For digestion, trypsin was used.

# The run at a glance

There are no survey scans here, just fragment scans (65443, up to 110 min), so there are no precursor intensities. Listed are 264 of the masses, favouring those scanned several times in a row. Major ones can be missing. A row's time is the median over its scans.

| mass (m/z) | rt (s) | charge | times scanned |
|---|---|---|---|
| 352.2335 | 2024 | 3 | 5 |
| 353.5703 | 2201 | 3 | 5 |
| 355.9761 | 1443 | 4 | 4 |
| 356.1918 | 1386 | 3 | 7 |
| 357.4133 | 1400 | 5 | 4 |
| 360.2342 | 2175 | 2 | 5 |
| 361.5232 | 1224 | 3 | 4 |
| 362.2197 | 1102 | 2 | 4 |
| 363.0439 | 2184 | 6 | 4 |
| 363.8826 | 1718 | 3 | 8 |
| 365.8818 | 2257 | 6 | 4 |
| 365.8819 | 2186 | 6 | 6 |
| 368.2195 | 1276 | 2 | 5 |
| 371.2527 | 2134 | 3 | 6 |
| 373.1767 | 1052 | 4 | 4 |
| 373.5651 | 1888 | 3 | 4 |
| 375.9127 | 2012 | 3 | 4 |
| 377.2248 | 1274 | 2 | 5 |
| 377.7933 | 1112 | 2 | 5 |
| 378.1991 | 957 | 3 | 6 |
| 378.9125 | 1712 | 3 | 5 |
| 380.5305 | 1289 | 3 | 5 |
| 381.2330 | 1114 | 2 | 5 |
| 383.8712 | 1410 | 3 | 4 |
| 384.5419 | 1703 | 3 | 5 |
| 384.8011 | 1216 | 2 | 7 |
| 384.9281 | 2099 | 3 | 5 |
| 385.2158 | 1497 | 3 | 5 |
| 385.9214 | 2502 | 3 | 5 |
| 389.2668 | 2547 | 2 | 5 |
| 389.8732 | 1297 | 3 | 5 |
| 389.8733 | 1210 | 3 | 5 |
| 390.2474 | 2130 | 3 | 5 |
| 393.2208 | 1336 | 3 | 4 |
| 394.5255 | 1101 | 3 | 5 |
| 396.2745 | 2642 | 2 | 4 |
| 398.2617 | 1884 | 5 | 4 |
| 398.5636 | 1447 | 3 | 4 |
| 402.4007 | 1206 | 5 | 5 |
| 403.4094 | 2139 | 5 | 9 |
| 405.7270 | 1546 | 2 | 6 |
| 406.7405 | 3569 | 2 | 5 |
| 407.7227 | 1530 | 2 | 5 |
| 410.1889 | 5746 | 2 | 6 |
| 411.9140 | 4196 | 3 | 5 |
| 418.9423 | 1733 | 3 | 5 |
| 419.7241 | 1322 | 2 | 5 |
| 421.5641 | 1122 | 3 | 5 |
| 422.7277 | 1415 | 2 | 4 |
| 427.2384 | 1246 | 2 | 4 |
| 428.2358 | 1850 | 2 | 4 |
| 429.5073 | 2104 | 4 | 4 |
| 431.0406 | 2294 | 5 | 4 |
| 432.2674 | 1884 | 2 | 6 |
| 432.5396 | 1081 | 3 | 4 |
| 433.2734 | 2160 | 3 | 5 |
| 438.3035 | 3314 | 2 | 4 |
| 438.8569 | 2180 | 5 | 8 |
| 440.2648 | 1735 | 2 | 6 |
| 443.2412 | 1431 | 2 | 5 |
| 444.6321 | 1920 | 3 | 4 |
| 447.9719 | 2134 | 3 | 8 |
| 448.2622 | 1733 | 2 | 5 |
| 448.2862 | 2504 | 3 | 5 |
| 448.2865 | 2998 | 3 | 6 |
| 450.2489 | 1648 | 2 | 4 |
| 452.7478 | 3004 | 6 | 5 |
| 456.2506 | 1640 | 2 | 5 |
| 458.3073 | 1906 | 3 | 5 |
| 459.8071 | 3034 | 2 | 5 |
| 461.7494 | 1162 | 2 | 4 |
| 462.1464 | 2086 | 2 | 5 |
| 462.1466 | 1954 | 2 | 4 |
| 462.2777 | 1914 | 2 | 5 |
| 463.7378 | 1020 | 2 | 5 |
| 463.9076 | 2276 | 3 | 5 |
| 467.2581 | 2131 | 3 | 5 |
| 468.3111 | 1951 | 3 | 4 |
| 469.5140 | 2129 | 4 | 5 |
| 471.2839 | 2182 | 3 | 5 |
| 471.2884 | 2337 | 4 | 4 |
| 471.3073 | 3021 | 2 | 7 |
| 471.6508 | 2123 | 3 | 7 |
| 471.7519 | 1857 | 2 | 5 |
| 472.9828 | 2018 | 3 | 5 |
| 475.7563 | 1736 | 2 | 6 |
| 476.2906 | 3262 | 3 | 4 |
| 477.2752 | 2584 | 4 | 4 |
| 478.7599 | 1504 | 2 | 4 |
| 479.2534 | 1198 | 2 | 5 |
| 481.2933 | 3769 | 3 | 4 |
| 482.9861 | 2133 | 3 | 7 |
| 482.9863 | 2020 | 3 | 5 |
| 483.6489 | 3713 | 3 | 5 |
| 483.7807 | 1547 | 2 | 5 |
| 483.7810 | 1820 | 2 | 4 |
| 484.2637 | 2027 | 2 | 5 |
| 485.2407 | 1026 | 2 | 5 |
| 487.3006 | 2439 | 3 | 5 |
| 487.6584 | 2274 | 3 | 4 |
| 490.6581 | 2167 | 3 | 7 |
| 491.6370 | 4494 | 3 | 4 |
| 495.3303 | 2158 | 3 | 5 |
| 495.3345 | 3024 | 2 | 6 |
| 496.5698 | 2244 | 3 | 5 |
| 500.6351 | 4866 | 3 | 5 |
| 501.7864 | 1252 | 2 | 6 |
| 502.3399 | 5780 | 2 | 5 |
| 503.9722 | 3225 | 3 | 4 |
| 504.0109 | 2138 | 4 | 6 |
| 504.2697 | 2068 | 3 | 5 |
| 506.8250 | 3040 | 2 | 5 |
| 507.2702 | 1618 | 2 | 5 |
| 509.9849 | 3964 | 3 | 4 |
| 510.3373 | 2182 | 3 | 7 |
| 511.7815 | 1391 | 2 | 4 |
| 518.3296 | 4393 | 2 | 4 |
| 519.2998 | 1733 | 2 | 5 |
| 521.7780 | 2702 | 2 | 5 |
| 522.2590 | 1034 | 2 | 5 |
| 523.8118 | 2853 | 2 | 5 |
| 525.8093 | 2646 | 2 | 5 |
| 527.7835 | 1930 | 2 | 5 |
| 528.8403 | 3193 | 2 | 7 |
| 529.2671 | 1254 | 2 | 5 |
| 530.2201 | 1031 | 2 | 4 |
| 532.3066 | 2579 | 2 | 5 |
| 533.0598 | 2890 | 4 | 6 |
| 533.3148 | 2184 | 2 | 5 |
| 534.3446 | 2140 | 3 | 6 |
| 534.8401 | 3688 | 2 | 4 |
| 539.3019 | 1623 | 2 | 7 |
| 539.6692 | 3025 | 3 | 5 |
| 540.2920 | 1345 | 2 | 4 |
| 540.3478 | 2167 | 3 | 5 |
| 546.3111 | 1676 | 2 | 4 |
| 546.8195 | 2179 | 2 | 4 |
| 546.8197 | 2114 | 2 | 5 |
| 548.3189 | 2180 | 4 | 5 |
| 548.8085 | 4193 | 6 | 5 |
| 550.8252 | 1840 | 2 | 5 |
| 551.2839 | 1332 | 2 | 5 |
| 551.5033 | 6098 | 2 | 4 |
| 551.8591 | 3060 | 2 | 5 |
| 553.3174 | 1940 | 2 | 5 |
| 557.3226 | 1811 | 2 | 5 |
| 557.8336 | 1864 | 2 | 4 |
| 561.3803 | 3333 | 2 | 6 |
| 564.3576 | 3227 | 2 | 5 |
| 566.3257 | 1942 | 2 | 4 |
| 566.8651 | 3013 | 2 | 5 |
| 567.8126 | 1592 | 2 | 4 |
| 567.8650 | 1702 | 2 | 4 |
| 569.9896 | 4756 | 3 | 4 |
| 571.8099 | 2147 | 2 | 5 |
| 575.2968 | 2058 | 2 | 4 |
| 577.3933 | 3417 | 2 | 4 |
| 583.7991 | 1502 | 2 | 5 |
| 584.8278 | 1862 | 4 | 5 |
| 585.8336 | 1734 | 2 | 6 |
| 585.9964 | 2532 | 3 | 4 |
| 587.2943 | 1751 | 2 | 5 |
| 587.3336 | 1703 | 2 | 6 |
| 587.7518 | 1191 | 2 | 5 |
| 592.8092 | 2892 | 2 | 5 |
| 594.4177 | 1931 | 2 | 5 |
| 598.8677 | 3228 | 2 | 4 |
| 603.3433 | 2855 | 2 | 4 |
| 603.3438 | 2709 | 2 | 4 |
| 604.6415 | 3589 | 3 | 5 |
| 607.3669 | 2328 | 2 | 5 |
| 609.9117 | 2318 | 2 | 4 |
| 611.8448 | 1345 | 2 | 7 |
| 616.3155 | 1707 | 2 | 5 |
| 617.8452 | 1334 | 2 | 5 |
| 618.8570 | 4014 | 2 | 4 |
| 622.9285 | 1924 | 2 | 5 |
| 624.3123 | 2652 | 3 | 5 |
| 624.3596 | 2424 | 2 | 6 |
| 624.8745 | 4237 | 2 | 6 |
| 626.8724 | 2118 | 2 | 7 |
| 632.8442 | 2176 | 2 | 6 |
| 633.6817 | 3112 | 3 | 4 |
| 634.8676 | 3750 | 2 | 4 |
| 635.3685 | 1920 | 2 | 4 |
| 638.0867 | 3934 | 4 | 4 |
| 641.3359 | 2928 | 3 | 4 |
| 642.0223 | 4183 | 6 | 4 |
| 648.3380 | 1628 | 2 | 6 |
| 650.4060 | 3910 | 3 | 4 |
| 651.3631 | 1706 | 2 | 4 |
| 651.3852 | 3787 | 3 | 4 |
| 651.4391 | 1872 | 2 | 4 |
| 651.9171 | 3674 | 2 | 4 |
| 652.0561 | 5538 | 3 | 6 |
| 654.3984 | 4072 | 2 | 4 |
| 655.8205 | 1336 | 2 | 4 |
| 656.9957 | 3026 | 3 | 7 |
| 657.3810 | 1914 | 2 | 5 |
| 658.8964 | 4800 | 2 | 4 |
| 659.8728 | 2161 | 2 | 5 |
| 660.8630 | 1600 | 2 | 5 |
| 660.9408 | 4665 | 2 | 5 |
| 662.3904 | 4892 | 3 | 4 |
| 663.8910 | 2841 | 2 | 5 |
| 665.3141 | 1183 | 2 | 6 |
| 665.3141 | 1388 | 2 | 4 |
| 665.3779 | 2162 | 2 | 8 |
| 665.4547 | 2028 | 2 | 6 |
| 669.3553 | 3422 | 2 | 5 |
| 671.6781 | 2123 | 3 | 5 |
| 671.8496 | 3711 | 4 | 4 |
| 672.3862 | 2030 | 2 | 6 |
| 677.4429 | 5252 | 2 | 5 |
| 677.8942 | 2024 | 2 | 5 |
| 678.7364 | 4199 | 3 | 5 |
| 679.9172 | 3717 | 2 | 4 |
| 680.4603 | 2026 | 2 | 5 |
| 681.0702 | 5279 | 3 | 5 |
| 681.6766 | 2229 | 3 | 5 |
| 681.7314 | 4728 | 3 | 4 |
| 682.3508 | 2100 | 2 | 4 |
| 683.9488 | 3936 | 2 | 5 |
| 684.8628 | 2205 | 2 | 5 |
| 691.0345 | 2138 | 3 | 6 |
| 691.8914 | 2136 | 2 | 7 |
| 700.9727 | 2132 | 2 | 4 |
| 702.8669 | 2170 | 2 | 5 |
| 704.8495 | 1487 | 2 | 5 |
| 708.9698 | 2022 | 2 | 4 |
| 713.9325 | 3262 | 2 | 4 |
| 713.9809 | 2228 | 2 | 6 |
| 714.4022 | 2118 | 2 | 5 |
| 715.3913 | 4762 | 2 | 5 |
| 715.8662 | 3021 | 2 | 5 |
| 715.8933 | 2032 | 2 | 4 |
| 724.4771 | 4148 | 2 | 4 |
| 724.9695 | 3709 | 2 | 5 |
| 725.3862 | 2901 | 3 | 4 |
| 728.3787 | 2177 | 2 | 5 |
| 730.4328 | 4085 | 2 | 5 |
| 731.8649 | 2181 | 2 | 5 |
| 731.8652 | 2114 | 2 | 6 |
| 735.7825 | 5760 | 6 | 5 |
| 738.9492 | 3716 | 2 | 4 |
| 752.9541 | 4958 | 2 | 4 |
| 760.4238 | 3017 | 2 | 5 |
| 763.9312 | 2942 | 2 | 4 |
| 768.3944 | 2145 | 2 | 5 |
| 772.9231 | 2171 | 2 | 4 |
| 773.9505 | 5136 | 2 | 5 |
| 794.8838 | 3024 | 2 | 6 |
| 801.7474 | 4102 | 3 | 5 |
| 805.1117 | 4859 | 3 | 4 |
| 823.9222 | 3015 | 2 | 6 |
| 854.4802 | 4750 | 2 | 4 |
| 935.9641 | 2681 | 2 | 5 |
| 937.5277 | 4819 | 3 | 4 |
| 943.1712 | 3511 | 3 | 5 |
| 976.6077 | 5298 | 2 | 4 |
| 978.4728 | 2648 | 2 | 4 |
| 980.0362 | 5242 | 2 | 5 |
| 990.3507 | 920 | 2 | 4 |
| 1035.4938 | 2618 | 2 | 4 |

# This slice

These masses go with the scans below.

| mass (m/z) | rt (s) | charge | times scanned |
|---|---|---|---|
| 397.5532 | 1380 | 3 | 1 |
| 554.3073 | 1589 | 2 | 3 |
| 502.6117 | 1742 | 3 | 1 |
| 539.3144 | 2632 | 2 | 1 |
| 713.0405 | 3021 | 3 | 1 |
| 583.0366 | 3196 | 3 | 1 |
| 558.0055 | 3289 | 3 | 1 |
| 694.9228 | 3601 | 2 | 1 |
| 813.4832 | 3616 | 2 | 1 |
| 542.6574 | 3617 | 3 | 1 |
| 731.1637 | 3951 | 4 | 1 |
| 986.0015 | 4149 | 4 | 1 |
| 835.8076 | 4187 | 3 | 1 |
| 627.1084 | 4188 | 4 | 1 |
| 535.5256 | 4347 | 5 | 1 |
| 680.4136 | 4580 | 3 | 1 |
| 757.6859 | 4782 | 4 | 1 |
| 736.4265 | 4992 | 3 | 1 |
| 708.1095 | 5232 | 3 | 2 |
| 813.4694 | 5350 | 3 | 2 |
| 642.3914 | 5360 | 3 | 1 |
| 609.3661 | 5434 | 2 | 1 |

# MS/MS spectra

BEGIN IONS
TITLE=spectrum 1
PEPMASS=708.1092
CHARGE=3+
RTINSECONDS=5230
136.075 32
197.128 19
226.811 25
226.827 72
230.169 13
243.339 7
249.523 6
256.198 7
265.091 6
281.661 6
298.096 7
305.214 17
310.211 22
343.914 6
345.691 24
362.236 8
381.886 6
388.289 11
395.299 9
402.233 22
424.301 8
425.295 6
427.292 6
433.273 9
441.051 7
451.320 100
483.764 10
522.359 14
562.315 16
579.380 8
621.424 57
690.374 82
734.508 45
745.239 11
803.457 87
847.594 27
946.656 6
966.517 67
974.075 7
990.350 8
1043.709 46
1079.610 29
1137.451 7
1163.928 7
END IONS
Assigned peaks: 451.320 y(1), 803.457 b(5), 690.374 b(4), 966.517 b(6), 621.424 y(2), 1043.709 y(6), 734.508 y(3), 136.075 imm. Y, 1079.610 b(7), 847.594 y(4), 310.211 internal-IPV, 197.128 internal-PV, 305.214 cleaved tag, 562.315 b(3), 522.359 y(6)++, 433.273 b(2), 424.301 y(4)++, 362.236 b(1), 946.656 y(5)
Hits:
1. [TMTpro]-GAEQIYIPVLIK[Acetyl]K[TMTpro], probability 0.90

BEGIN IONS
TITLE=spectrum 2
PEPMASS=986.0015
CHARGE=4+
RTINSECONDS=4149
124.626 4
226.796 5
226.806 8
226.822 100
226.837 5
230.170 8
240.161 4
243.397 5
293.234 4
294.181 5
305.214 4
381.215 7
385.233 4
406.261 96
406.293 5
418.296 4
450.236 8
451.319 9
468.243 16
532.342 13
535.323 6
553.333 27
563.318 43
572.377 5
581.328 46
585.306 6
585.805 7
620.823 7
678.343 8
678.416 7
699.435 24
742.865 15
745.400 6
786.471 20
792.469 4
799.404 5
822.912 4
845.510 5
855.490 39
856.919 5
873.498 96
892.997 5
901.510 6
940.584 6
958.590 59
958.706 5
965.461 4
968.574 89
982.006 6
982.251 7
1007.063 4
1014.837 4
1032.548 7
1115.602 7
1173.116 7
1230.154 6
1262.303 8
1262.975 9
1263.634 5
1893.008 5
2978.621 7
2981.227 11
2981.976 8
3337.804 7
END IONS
Assigned peaks: 742.865 b(11)++, 532.342 b(2), 451.319 y(1), 678.343 b(10)++, 620.823 b(9)++, 1032.548 b(7), 585.805 b(8)++ isotope, 901.510 b(6), 585.306 b(8)++, 856.919 b(13)++, 892.997 y(10)++, 799.404 b(12)++, 305.214 cleaved tag, 418.296 b(1), 1007.063 y(12)++
Hits:
1. [TMTpro]-INPGTNMHADEIDTDLDSDLDNEK[TMTpro]EVK[TMTpro], probability 0.90

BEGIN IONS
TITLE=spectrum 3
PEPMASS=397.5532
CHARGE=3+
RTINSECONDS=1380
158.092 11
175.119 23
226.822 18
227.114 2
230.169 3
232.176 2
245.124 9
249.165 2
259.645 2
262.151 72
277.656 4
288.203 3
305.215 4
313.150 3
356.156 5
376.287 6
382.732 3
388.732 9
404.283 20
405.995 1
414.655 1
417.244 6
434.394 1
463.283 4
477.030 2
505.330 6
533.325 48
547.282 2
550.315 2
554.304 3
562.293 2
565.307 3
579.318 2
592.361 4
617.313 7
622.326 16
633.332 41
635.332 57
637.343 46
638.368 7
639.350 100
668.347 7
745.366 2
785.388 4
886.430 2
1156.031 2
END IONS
Assigned peaks: 637.343 b(4), 175.119 y(1), 158.092 y(1)-NH3, 417.244 y(3), 305.215 cleaved tag, 277.656 y(4)++, 785.388 y(7), 463.283 b(2), 288.203 y(2), 554.304 y(4), 550.315 b(3)
Hits:
1. [TMTpro]-TGSSHELR, probability 0.99

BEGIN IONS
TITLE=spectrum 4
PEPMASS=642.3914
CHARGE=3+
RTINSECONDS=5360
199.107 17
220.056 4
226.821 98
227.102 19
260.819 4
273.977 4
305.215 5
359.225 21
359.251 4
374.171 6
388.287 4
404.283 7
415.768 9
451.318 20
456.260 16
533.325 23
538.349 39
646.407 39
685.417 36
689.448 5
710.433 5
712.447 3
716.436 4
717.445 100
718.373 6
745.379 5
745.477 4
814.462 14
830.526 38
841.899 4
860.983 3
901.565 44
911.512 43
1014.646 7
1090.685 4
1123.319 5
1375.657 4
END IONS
Assigned peaks: 717.445 b(4), 901.565 b(6), 911.512 y(5), 646.407 b(3), 538.349 y(2), 830.526 b(5), 685.417 y(3), 533.325 b(2), 451.318 y(1), 227.102 internal-PE, 199.107 internal-PE-CO, 456.260 y(5)++, 814.462 y(4), 1014.646 b(7), 404.283 b(1), 374.171 internal-PEF, 689.448 a(4), 305.215 cleaved tag
Hits:
1. [TMTpro]-VELALALPEFSK[TMTpro], probability 0.99

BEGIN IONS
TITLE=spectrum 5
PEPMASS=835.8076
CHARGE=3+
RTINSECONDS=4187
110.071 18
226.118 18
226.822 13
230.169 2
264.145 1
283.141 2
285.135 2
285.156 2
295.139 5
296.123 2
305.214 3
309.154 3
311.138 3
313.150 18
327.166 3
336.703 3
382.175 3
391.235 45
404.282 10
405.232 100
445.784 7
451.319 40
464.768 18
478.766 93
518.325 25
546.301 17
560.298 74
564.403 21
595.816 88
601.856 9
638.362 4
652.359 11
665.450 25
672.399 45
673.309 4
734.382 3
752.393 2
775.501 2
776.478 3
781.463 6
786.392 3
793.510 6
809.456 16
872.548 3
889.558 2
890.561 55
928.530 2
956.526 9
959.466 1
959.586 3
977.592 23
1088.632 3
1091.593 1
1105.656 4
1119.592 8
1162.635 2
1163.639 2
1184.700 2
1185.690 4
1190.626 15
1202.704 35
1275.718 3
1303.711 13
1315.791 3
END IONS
Assigned peaks: 405.232 b(5)++, 478.766 b(6)++, 595.816 b(8)++, 560.298 b(7)++, 890.561 y(5), 672.399 b(4), 451.319 y(1), 1202.704 y(8), 665.450 y(3), 518.325 b(2), 977.592 y(6), 564.403 y(2), 313.150 internal-PQS, 226.118 internal-PQ, 110.071 imm. H, 809.456 b(5), 1190.626 b(8), 1303.711 b(9), 652.359 b(9)++, 404.282 b(1), 601.856 y(8)++, 956.526 b(6), 1119.592 b(7), 445.784 y(5)++, 793.510 y(4), 781.463 a(5), 295.139 internal-PQS-H2O, 673.309 internal-PGHFYA, 1105.656 y(7), 1275.718 a(9), 776.478 y(4)-NH3, 872.548 y(5)-H2O, 382.175 internal-FYA, 305.214 cleaved tag, 309.154 internal-PQT-H2O, 959.586 y(6)-H2O, 327.166 internal-PQT, 311.138 internal-FY, 1088.632 y(7)-NH3, 1315.791 y(9), 1184.700 y(8)-H2O, 1163.639 a(8) isotope, 1162.635 a(8), 928.530 a(6), 775.501 y(4)-H2O, 283.141 internal-FY-CO, 285.135 internal-HF, 1091.593 a(7)
Hits:
1. [TMTpro]-VNPGHFYALPQSPQTLK[TMTpro], probability 0.99

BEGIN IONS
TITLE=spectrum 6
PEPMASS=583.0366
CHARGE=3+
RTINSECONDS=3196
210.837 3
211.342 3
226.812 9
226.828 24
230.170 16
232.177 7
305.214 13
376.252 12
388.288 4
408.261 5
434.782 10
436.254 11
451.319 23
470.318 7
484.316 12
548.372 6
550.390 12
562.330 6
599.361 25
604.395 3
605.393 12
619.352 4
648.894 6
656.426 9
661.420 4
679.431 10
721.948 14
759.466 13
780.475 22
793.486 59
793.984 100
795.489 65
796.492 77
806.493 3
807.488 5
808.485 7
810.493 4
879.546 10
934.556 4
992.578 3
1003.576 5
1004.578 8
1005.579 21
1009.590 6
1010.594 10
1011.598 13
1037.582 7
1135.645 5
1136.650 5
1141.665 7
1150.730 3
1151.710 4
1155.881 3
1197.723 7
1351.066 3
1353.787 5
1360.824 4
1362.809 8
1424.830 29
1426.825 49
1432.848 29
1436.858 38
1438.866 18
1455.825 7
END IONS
Assigned peaks: 599.361 b(5)++, 451.319 y(1), 780.475 y(4), 305.214 cleaved tag, 550.390 y(2), 484.316 b(3)++, 436.254 b(1), 434.782 b(2)++, 679.431 y(3), 879.546 y(5), 656.426 y(6)++, 1197.723 b(5), 648.894 b(6)++, 408.261 a(1), 661.420 y(3)-H2O
Hits:
1. [TMTpro]-MK[TMTpro]VTEVK[TMTpro], probability 0.99

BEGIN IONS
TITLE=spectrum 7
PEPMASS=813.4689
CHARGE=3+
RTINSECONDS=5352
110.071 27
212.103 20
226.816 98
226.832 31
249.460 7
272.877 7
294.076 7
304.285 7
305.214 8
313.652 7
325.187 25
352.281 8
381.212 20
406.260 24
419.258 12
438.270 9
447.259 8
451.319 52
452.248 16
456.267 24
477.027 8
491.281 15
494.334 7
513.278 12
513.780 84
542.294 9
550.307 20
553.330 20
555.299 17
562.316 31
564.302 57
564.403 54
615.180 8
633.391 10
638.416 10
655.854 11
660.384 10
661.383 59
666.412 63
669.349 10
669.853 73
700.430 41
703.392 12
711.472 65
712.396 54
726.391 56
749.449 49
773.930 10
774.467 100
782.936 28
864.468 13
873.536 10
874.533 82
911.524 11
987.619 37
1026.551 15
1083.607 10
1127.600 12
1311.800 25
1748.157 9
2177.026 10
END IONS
Assigned peaks: 774.467 b(5), 513.780 b(7)++, 874.533 y(4), 669.853 b(10)++, 711.472 y(3), 661.383 b(4), 564.302 b(8)++, 726.391 b(11)++, 564.403 y(2), 451.319 y(1), 987.619 y(5), 562.316 b(3), 782.936 b(12)++, 110.071 imm. H, 1311.800 y(8), 325.187 internal-PNI, 456.267 b(6)++, 212.103 internal-PN, 555.299 b(8)-H2O++, 1026.551 b(7), 491.281 b(2), 864.468 b(13)++, 1127.600 b(8), 911.524 b(6), 773.930 b(12)-H2O++, 633.391 a(4), 438.270 internal-PNIL, 305.214 cleaved tag, 447.259 b(6)-H2O++
Hits:
1. [TMTpro]-ADAVLHDTPNILYFIK[TMTpro], probability 0.99

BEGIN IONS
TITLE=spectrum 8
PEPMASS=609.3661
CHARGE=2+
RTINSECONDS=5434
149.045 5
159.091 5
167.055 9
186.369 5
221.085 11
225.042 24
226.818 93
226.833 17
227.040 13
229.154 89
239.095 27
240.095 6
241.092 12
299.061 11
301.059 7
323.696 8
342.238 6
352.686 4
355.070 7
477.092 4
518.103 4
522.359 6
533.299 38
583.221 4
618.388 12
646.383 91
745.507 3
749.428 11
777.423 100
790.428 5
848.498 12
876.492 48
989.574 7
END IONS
Assigned peaks: 777.423 b(5), 646.383 b(4), 229.154 y(2), 876.492 b(6), 533.299 b(3), 848.498 a(6), 618.388 a(4), 749.428 a(5), 989.574 b(7), 342.238 y(3)
Hits:
1. [TMTpro]-GGNLMVLPL, probability 0.99

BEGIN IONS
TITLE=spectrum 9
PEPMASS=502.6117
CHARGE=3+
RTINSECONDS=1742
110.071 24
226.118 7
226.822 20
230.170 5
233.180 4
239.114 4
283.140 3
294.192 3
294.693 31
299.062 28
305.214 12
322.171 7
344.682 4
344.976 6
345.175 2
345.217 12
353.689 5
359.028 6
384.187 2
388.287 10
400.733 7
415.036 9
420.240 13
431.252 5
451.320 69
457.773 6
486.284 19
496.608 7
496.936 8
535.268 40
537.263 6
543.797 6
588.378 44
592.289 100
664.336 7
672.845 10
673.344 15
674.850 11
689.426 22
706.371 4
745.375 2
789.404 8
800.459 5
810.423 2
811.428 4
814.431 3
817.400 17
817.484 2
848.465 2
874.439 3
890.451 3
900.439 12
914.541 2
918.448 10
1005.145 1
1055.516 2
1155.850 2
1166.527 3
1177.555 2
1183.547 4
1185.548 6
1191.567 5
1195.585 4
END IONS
Assigned peaks: 592.289 b(3), 451.320 y(1), 588.378 y(2), 535.268 b(2), 294.693 y(2)++, 110.071 imm. H, 689.426 y(3), 486.284 y(6)++, 817.400 b(5), 420.240 b(1), 345.217 y(3)++, 305.214 cleaved tag, 900.439 b(6)-H2O, 918.448 b(6), 789.404 a(5), 496.936 parent-NH3+++, 400.733 y(4)-NH3++, 496.608 parent-H2O+++, 226.118 internal-PQ, 457.773 y(5)++, 543.797 y(7)++, 800.459 y(4)-NH3, 239.114 internal-TH, 890.451 a(6), 283.140 internal-GPQ, 817.484 y(4), 1055.516 b(7), 384.187 internal-GPQT, 914.541 y(5)
Hits:
1. [TMTpro]-DDGPQTHK[TMTpro], probability 0.99

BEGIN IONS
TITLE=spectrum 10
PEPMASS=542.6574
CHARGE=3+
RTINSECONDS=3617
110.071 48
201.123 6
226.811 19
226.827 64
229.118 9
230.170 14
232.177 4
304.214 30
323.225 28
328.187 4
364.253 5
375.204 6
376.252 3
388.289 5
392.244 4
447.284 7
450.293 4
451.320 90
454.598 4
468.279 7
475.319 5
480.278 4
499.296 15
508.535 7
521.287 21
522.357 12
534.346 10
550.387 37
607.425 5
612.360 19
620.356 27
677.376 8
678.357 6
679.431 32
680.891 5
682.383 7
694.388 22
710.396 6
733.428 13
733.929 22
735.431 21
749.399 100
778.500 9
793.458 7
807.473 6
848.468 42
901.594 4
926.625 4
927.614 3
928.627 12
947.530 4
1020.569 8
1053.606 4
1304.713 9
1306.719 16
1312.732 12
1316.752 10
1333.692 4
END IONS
Assigned peaks: 749.399 b(4), 451.320 y(1), 848.468 b(5), 550.387 y(2), 679.431 y(3), 620.356 b(3), 521.287 b(2), 229.118 internal-EV, 778.500 y(4), 201.123 internal-EV-CO, 364.253 a(1), 392.244 b(1), 328.187 internal-VEV, 947.530 b(6)
Hits:
1. [TMTpro]-SEVEVVEVK[TMTpro], probability 0.99

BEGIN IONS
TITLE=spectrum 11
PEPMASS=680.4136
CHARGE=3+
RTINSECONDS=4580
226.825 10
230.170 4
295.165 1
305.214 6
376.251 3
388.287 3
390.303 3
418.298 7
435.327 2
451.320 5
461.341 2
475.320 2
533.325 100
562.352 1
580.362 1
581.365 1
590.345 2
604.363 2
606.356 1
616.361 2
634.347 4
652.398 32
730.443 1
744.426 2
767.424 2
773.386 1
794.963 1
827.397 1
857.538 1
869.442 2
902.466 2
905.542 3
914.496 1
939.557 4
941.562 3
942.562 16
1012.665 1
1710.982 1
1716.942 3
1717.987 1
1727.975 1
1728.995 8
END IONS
Assigned peaks: 305.214 cleaved tag, 451.320 y(1), 376.251 b(1), 604.363 b(3), 475.320 b(2), 767.424 b(4), 1012.665 y(3), 914.496 b(5), 562.352 y(2)-H2O, 794.963 b(8)++, 580.362 y(2), 730.443 b(7)++
Hits:
1. [TMTpro]-AVEYFLK[TMTpro]EK[TMTpro], probability 0.90

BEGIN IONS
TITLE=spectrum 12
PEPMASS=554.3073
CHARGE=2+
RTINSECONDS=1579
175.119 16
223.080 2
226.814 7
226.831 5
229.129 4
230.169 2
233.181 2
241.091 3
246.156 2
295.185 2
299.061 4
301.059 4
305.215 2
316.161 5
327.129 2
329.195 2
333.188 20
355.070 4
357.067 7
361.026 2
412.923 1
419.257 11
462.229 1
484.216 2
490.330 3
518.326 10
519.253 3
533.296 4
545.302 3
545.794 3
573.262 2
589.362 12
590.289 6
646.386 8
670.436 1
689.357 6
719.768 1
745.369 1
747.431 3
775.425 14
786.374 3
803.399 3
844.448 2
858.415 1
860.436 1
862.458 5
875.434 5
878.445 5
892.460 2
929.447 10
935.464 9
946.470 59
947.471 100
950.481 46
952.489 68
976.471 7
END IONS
Assigned peaks: 333.188 y(3), 175.119 y(1), 775.425 b(5), 589.362 b(3), 419.257 b(1), 518.326 b(2), 646.386 b(4), 590.289 y(6), 689.357 y(7), 862.458 b(6), 316.161 y(3)-NH3, 229.129 y(2)-NH3, 747.431 a(5), 490.330 a(2), 545.794 parent-NH3++, 519.253 y(5), 545.302 parent-H2O++, 246.156 y(2), 305.215 cleaved tag, 573.262 y(6)-NH3, 844.448 b(6)-H2O, 462.229 y(4)
Hits:
1. [TMTpro]-NVAGESAR, probability 0.99

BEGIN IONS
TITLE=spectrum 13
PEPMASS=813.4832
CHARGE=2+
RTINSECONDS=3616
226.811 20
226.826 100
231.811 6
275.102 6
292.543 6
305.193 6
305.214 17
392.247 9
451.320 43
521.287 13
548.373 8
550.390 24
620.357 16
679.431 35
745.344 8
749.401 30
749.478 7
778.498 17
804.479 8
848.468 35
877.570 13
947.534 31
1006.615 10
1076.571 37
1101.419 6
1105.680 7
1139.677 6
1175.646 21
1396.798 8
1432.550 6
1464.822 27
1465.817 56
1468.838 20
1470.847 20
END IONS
The same neutral mass as scan 10, at another charge and at about the same time. Shared peaks include scan 10's b(3), b(4), b(5), b(6), y(1), y(2), y(3) and y(4).
Assigned peaks: 451.320 y(1), 1076.571 b(7), 848.468 b(5), 679.431 y(3), 947.534 b(6), 749.401 b(4), 550.390 y(2), 1175.646 b(8), 778.498 y(4), 305.214 cleaved tag, 620.357 b(3), 877.570 y(5), 521.287 b(2), 1006.615 y(6), 392.247 b(1), 804.479 parent-H2O++, 1105.680 y(7)
Hits:
1. [TMTpro]-SEVEVVEVK[TMTpro], probability 0.99

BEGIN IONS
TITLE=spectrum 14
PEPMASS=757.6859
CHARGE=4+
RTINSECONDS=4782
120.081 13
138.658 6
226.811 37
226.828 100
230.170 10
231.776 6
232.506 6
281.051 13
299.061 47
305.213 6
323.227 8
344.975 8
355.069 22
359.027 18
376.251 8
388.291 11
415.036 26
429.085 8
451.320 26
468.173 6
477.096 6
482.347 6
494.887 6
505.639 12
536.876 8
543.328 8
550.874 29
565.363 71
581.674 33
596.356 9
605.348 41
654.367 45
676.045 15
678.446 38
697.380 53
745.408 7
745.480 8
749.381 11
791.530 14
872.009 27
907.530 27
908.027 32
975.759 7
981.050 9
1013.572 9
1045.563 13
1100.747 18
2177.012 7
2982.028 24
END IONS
Assigned peaks: 565.363 y(2), 697.380 b(13)+++, 654.367 b(12)+++, 605.348 b(11)+++, 678.446 y(3), 581.674 b(10)+++, 908.027 b(11)++ isotope, 550.874 b(4)++, 872.009 b(10)++, 907.530 b(11)++, 451.320 y(1), 1100.747 b(4), 791.530 y(4), 120.081 imm. F, 1045.563 b(13)++, 505.639 b(8)+++, 981.050 b(12)++, 543.328 b(9)+++, 305.213 cleaved tag, 482.347 b(3)++
Hits:
1. [TMTpro]-K[TMTpro]IIHPMGEIDAM[Oxidation]EFLINK[TMTpro], probability 0.99

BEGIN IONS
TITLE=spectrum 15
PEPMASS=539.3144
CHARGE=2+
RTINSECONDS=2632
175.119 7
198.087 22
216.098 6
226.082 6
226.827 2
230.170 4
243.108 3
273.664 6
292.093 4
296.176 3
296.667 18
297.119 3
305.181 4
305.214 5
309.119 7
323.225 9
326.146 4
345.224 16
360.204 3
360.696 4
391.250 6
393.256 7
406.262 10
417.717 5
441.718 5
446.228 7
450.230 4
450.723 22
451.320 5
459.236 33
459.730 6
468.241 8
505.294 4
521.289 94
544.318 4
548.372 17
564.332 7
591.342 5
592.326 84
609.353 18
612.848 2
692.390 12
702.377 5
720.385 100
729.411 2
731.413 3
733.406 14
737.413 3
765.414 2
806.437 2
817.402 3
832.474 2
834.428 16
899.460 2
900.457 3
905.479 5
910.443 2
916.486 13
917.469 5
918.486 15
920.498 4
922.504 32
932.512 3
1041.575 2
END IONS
Assigned peaks: 345.224 y(3), 733.406 b(4), 175.119 y(1), 305.214 cleaved tag, 702.377 y(6), 505.294 b(2), 832.474 b(5)
Hits:
1. [TMTpro]-AEIDVAR, probability 0.90

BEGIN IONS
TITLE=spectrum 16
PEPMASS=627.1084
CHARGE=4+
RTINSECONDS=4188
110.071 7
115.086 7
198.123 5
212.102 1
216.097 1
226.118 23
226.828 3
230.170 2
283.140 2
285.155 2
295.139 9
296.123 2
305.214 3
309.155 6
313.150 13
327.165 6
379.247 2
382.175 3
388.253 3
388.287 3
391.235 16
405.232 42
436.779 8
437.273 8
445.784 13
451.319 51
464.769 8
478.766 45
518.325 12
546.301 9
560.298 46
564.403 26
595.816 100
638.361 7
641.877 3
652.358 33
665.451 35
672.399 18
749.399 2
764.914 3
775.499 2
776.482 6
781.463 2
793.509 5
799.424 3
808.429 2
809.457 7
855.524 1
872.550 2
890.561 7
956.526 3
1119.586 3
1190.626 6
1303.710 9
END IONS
Same neutral mass as scan 5, at another charge and at about the same time. Shared peaks include scan 5's b(9), b(9)++, y(1), y(2), y(3), y(4), y(5) and y(5)++.
Assigned peaks: 595.816 b(8)++, 451.319 y(1), 560.298 b(7)++, 478.766 b(6)++, 405.232 b(5)++, 665.451 y(3), 652.358 b(9)++, 564.403 y(2), 226.118 internal-PQ, 672.399 b(4), 445.784 y(5)++, 313.150 internal-PQS, 518.325 b(2), 295.139 internal-PQS-H2O, 1303.710 b(9), 436.779 y(5)-H2O++, 437.273 y(5)-NH3++, 809.457 b(5), 110.071 imm. H, 890.561 y(5), 776.482 y(4)-NH3, 327.165 internal-PQT, 1190.626 b(8), 309.155 internal-PQT-H2O, 198.123 internal-PQ-CO, 793.509 y(4), 388.253 y(4)-H2O++, 1119.586 b(7), 764.914 b(11)++, 305.214 cleaved tag, 956.526 b(6), 799.424 b(12)-H2O++, 382.175 internal-FYA, 775.499 y(4)-H2O, 781.463 a(5), 872.550 y(5)-H2O, 808.429 b(12)++, 216.097 internal-QS, 212.102 internal-NP
Hits:
1. [TMTpro]-VNPGHFYALPQSPQTLK[TMTpro], probability 0.99

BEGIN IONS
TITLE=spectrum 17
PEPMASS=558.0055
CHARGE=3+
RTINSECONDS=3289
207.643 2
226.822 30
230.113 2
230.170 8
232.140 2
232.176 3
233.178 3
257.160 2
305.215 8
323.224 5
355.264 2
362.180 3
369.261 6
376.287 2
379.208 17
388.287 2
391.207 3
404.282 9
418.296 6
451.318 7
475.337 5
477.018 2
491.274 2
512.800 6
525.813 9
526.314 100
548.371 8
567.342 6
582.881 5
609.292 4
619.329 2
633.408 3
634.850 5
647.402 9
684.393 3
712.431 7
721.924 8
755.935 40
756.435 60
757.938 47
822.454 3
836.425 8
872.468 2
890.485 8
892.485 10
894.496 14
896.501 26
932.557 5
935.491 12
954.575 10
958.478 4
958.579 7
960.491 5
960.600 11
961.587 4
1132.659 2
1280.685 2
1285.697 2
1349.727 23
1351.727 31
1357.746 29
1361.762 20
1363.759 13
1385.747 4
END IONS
Assigned peaks: 379.208 y(3), 935.491 y(8), 647.402 b(6)++, 305.215 cleaved tag, 836.425 y(7), 369.261 b(1)++, 475.337 b(3)++, 582.881 b(5)++, 609.292 y(5), 232.140 y(2)
Hits:
1. [TMTpro]-K[TMTpro]VLNTEFGR, probability 0.90

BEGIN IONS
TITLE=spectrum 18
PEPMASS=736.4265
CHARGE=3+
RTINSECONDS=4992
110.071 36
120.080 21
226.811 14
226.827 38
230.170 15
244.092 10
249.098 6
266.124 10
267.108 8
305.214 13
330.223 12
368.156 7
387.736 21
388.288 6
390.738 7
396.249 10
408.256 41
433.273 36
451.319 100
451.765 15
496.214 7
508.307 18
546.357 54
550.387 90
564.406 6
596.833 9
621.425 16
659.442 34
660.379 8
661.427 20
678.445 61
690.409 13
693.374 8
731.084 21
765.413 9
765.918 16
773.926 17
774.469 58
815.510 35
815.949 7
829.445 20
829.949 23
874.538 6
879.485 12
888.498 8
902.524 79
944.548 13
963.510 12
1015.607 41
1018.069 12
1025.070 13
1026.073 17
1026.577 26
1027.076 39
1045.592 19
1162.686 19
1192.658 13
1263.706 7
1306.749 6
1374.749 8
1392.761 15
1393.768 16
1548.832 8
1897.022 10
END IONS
Assigned peaks: 451.319 y(1), 550.387 y(2), 902.524 b(5), 678.445 y(3), 774.469 b(4), 546.357 b(2), 408.256 y(4)++, 1015.607 b(6), 110.071 imm. H, 433.273 b(1), 815.510 y(4), 659.442 b(3), 829.949 b(11)++ isotope, 120.080 imm. F, 829.445 b(11)++, 661.427 y(3)-NH3, 1045.592 y(6), 1162.686 b(7), 765.918 y(10)-H2O++, 1393.768 b(9) isotope, 1392.761 b(9), 944.548 y(5), 305.214 cleaved tag, 1192.658 y(7), 879.485 y(12)-NH3++, 266.124 internal-HQ, 244.092 internal-DQ, 596.833 y(7)++, 765.413 b(10)++, 267.108 internal-EH, 1548.832 y(10), 1374.749 b(9)-H2O, 368.156 internal-TEH, 496.214 internal-TEHQ, 249.098 internal-EH-H2O
Hits:
1. [TMTpro]-QLLDQLFTEHQVK[TMTpro], probability 0.99

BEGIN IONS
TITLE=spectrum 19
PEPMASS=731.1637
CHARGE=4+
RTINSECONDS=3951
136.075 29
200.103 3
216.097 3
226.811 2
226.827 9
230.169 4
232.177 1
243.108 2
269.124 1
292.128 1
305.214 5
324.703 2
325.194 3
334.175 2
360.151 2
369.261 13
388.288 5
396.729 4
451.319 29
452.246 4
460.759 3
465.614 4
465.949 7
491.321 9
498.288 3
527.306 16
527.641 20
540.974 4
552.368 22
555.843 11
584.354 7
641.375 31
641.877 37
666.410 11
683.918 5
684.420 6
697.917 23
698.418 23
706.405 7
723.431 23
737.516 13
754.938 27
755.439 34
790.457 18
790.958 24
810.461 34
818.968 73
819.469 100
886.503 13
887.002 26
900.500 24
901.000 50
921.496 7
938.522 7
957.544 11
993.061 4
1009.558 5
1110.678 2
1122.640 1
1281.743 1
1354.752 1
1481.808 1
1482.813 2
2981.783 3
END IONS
Assigned peaks: 819.469 b(10)++ isotope, 818.968 b(10)++, 901.000 b(11)++ isotope, 641.877 b(6)++ isotope, 810.461 y(5), 755.439 b(8)++ isotope, 641.375 b(6)++, 136.075 imm. Y, 451.319 y(1), 754.938 b(8)++, 790.958 b(9)++ isotope, 900.500 b(11)++, 723.431 y(4), 698.418 b(7)++ isotope, 697.917 b(7)++, 552.368 y(2), 790.457 b(9)++, 369.261 b(1)++, 737.516 b(1), 666.410 y(3), 555.843 b(4)++, 491.321 b(3)++, 938.522 y(6), 706.405 y(4)-NH3, 584.354 b(5)++, 921.496 y(6)-NH3, 1009.558 y(7), 305.214 cleaved tag, 396.729 y(5)-H2O++, 200.103 internal-AQ, 460.759 y(6)-H2O++, 216.097 internal-QS, 325.194 y(3)-NH3++, 324.703 y(3)-H2O++, 334.175 internal-GYL, 1110.678 b(4), 360.151 internal-SGNT, 243.108 internal-NAG, 292.128 internal-AGY, 1122.640 y(8), 1281.743 b(6)
Hits:
1. [TMTpro]-K[TMTpro]PFEGNLNAGYLAQSGNTK[TMTpro], probability 0.99

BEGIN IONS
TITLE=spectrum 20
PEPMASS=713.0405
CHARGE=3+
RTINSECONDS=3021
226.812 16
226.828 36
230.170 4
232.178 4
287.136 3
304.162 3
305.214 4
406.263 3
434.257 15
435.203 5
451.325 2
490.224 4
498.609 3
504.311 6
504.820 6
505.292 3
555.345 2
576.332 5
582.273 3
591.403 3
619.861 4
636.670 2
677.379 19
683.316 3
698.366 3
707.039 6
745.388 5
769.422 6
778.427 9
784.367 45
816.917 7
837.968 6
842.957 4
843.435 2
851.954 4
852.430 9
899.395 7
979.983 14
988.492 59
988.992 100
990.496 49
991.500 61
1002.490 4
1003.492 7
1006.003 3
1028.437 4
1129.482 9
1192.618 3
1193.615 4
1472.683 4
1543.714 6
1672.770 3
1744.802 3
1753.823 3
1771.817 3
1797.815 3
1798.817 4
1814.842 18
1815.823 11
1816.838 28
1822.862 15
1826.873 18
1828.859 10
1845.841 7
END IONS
Assigned peaks: 784.367 y(6), 677.379 b(7)++, 434.257 b(1), 852.430 y(12)++, 1129.482 y(9), 778.427 b(9)++, 899.395 y(7), 816.917 y(11)++, 769.422 b(9)-H2O++, 504.820 b(4)++, 707.039 parent-H2O+++, 576.332 b(3), 435.203 y(3), 305.214 cleaved tag, 619.861 b(6)++, 1028.437 y(8), 842.957 b(10)-H2O++, 851.954 b(10)++, 287.136 y(2)-NH3, 582.273 y(4), 304.162 y(2), 683.316 y(5), 406.263 a(1), 505.292 b(2), 555.345 b(5)++
Hits:
1. [TMTpro]-EAAK[TMTpro]TEDTTFMER, probability 0.99

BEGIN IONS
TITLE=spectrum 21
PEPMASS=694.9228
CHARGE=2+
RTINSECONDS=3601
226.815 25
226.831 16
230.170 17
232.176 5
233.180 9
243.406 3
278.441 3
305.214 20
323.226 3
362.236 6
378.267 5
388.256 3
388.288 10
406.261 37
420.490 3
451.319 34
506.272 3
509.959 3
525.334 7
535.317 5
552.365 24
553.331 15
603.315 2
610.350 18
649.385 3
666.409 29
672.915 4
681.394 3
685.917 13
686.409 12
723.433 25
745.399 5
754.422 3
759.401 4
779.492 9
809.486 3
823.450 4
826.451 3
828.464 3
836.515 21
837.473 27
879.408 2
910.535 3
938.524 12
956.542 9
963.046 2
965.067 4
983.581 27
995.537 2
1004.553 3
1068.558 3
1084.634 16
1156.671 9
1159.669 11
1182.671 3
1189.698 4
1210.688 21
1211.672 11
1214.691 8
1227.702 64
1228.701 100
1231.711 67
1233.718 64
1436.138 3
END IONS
Assigned peaks: 406.261 b(1), 451.319 y(1), 666.409 y(3), 983.581 y(6), 837.473 b(5), 723.433 b(4), 552.365 y(2), 836.515 y(5), 305.214 cleaved tag, 610.350 b(3), 553.331 b(2), 685.917 parent-H2O++, 686.409 parent-NH3++, 938.524 b(6), 779.492 y(4), 525.334 a(2), 378.267 a(1), 535.317 b(2)-H2O, 809.486 a(5), 649.385 y(3)-NH3, 910.535 a(6)
Hits:
1. [TMTpro]-TFGLNTK[TMTpro], probability 0.99

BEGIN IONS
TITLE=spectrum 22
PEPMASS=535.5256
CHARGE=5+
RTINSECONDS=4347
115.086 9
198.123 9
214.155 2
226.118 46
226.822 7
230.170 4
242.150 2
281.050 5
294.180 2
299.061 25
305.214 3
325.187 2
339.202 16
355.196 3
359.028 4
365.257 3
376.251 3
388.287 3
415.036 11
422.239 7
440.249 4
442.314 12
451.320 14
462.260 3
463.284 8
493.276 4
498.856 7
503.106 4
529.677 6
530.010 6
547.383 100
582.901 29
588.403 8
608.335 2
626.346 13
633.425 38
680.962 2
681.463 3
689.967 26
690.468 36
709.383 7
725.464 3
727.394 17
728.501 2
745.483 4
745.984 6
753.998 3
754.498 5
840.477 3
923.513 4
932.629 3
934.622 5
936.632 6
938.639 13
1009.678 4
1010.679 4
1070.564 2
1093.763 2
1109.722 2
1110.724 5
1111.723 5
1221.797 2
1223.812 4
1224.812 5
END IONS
Assigned peaks: 547.383 y(4)++, 226.118 internal-PQ, 633.425 y(6)++, 690.468 y(7)++ isotope, 582.901 y(5)++, 689.967 y(7)++, 727.394 b(4), 339.202 internal-PQL, 451.320 y(1), 626.346 b(3), 442.314 y(2)++, 198.123 internal-PQ-CO, 463.284 b(2), 709.383 b(4)-H2O, 498.856 y(3)++, 745.984 y(8)-NH3++ isotope, 745.483 y(8)-NH3++, 440.249 internal-PQLT, 923.513 b(6)-H2O, 681.463 y(7)-H2O++ isotope, 365.257 y(4)+++, 376.251 b(1), 840.477 b(5), 305.214 cleaved tag, 753.998 y(8)++, 680.962 y(7)-H2O++, 608.335 b(3)-H2O, 1070.564 b(7), 1093.763 y(4), 214.155 internal-QL-CO, 242.150 internal-QL
Hits:
1. [TMTpro]-ASYTLTEPQLTAPLK[TMTpro]K[TMTpro], probability 0.99

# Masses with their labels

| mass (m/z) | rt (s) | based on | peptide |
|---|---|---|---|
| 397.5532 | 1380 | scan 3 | [TMTpro]-TGSSHELR |
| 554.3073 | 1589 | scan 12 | [TMTpro]-NVAGESAR |
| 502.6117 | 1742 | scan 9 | [TMTpro]-DDGPQTHK[TMTpro] |
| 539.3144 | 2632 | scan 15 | [TMTpro]-AEIDVAR |
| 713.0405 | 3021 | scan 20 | [TMTpro]-EAAK[TMTpro]TEDTTFMER |
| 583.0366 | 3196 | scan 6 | [TMTpro]-MK[TMTpro]VTEVK[TMTpro] |
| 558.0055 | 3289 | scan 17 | [TMTpro]-K[TMTpro]VLNTEFGR |
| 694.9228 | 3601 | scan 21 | [TMTpro]-TFGLNTK[TMTpro] |
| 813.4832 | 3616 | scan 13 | [TMTpro]-SEVEVVEVK[TMTpro] |
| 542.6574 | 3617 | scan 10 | [TMTpro]-SEVEVVEVK[TMTpro] |
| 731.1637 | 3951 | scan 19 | [TMTpro]-K[TMTpro]PFEGNLNAGYLAQSGNTK[TMTpro] |
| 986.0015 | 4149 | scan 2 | [TMTpro]-INPGTNMHADEIDTDLDSDLDNEK[TMTpro]EVK[TMTpro] |
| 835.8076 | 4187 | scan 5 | [TMTpro]-VNPGHFYALPQSPQTLK[TMTpro] |
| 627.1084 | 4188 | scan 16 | [TMTpro]-VNPGHFYALPQSPQTLK[TMTpro] |
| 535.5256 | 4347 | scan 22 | [TMTpro]-ASYTLTEPQLTAPLK[TMTpro]K[TMTpro] |
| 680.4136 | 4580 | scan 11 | [TMTpro]-AVEYFLK[TMTpro]EK[TMTpro] |
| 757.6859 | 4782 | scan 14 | [TMTpro]-K[TMTpro]IIHPMGEIDAM[Oxidation]EFLINK[TMTpro] |
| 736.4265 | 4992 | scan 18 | [TMTpro]-QLLDQLFTEHQVK[TMTpro] |
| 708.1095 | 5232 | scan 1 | [TMTpro]-GAEQIYIPVLIK[Acetyl]K[TMTpro] |
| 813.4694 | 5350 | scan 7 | [TMTpro]-ADAVLHDTPNILYFIK[TMTpro] |
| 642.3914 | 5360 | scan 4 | [TMTpro]-VELALALPEFSK[TMTpro] |
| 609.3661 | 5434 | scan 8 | [TMTpro]-GGNLMVLPL |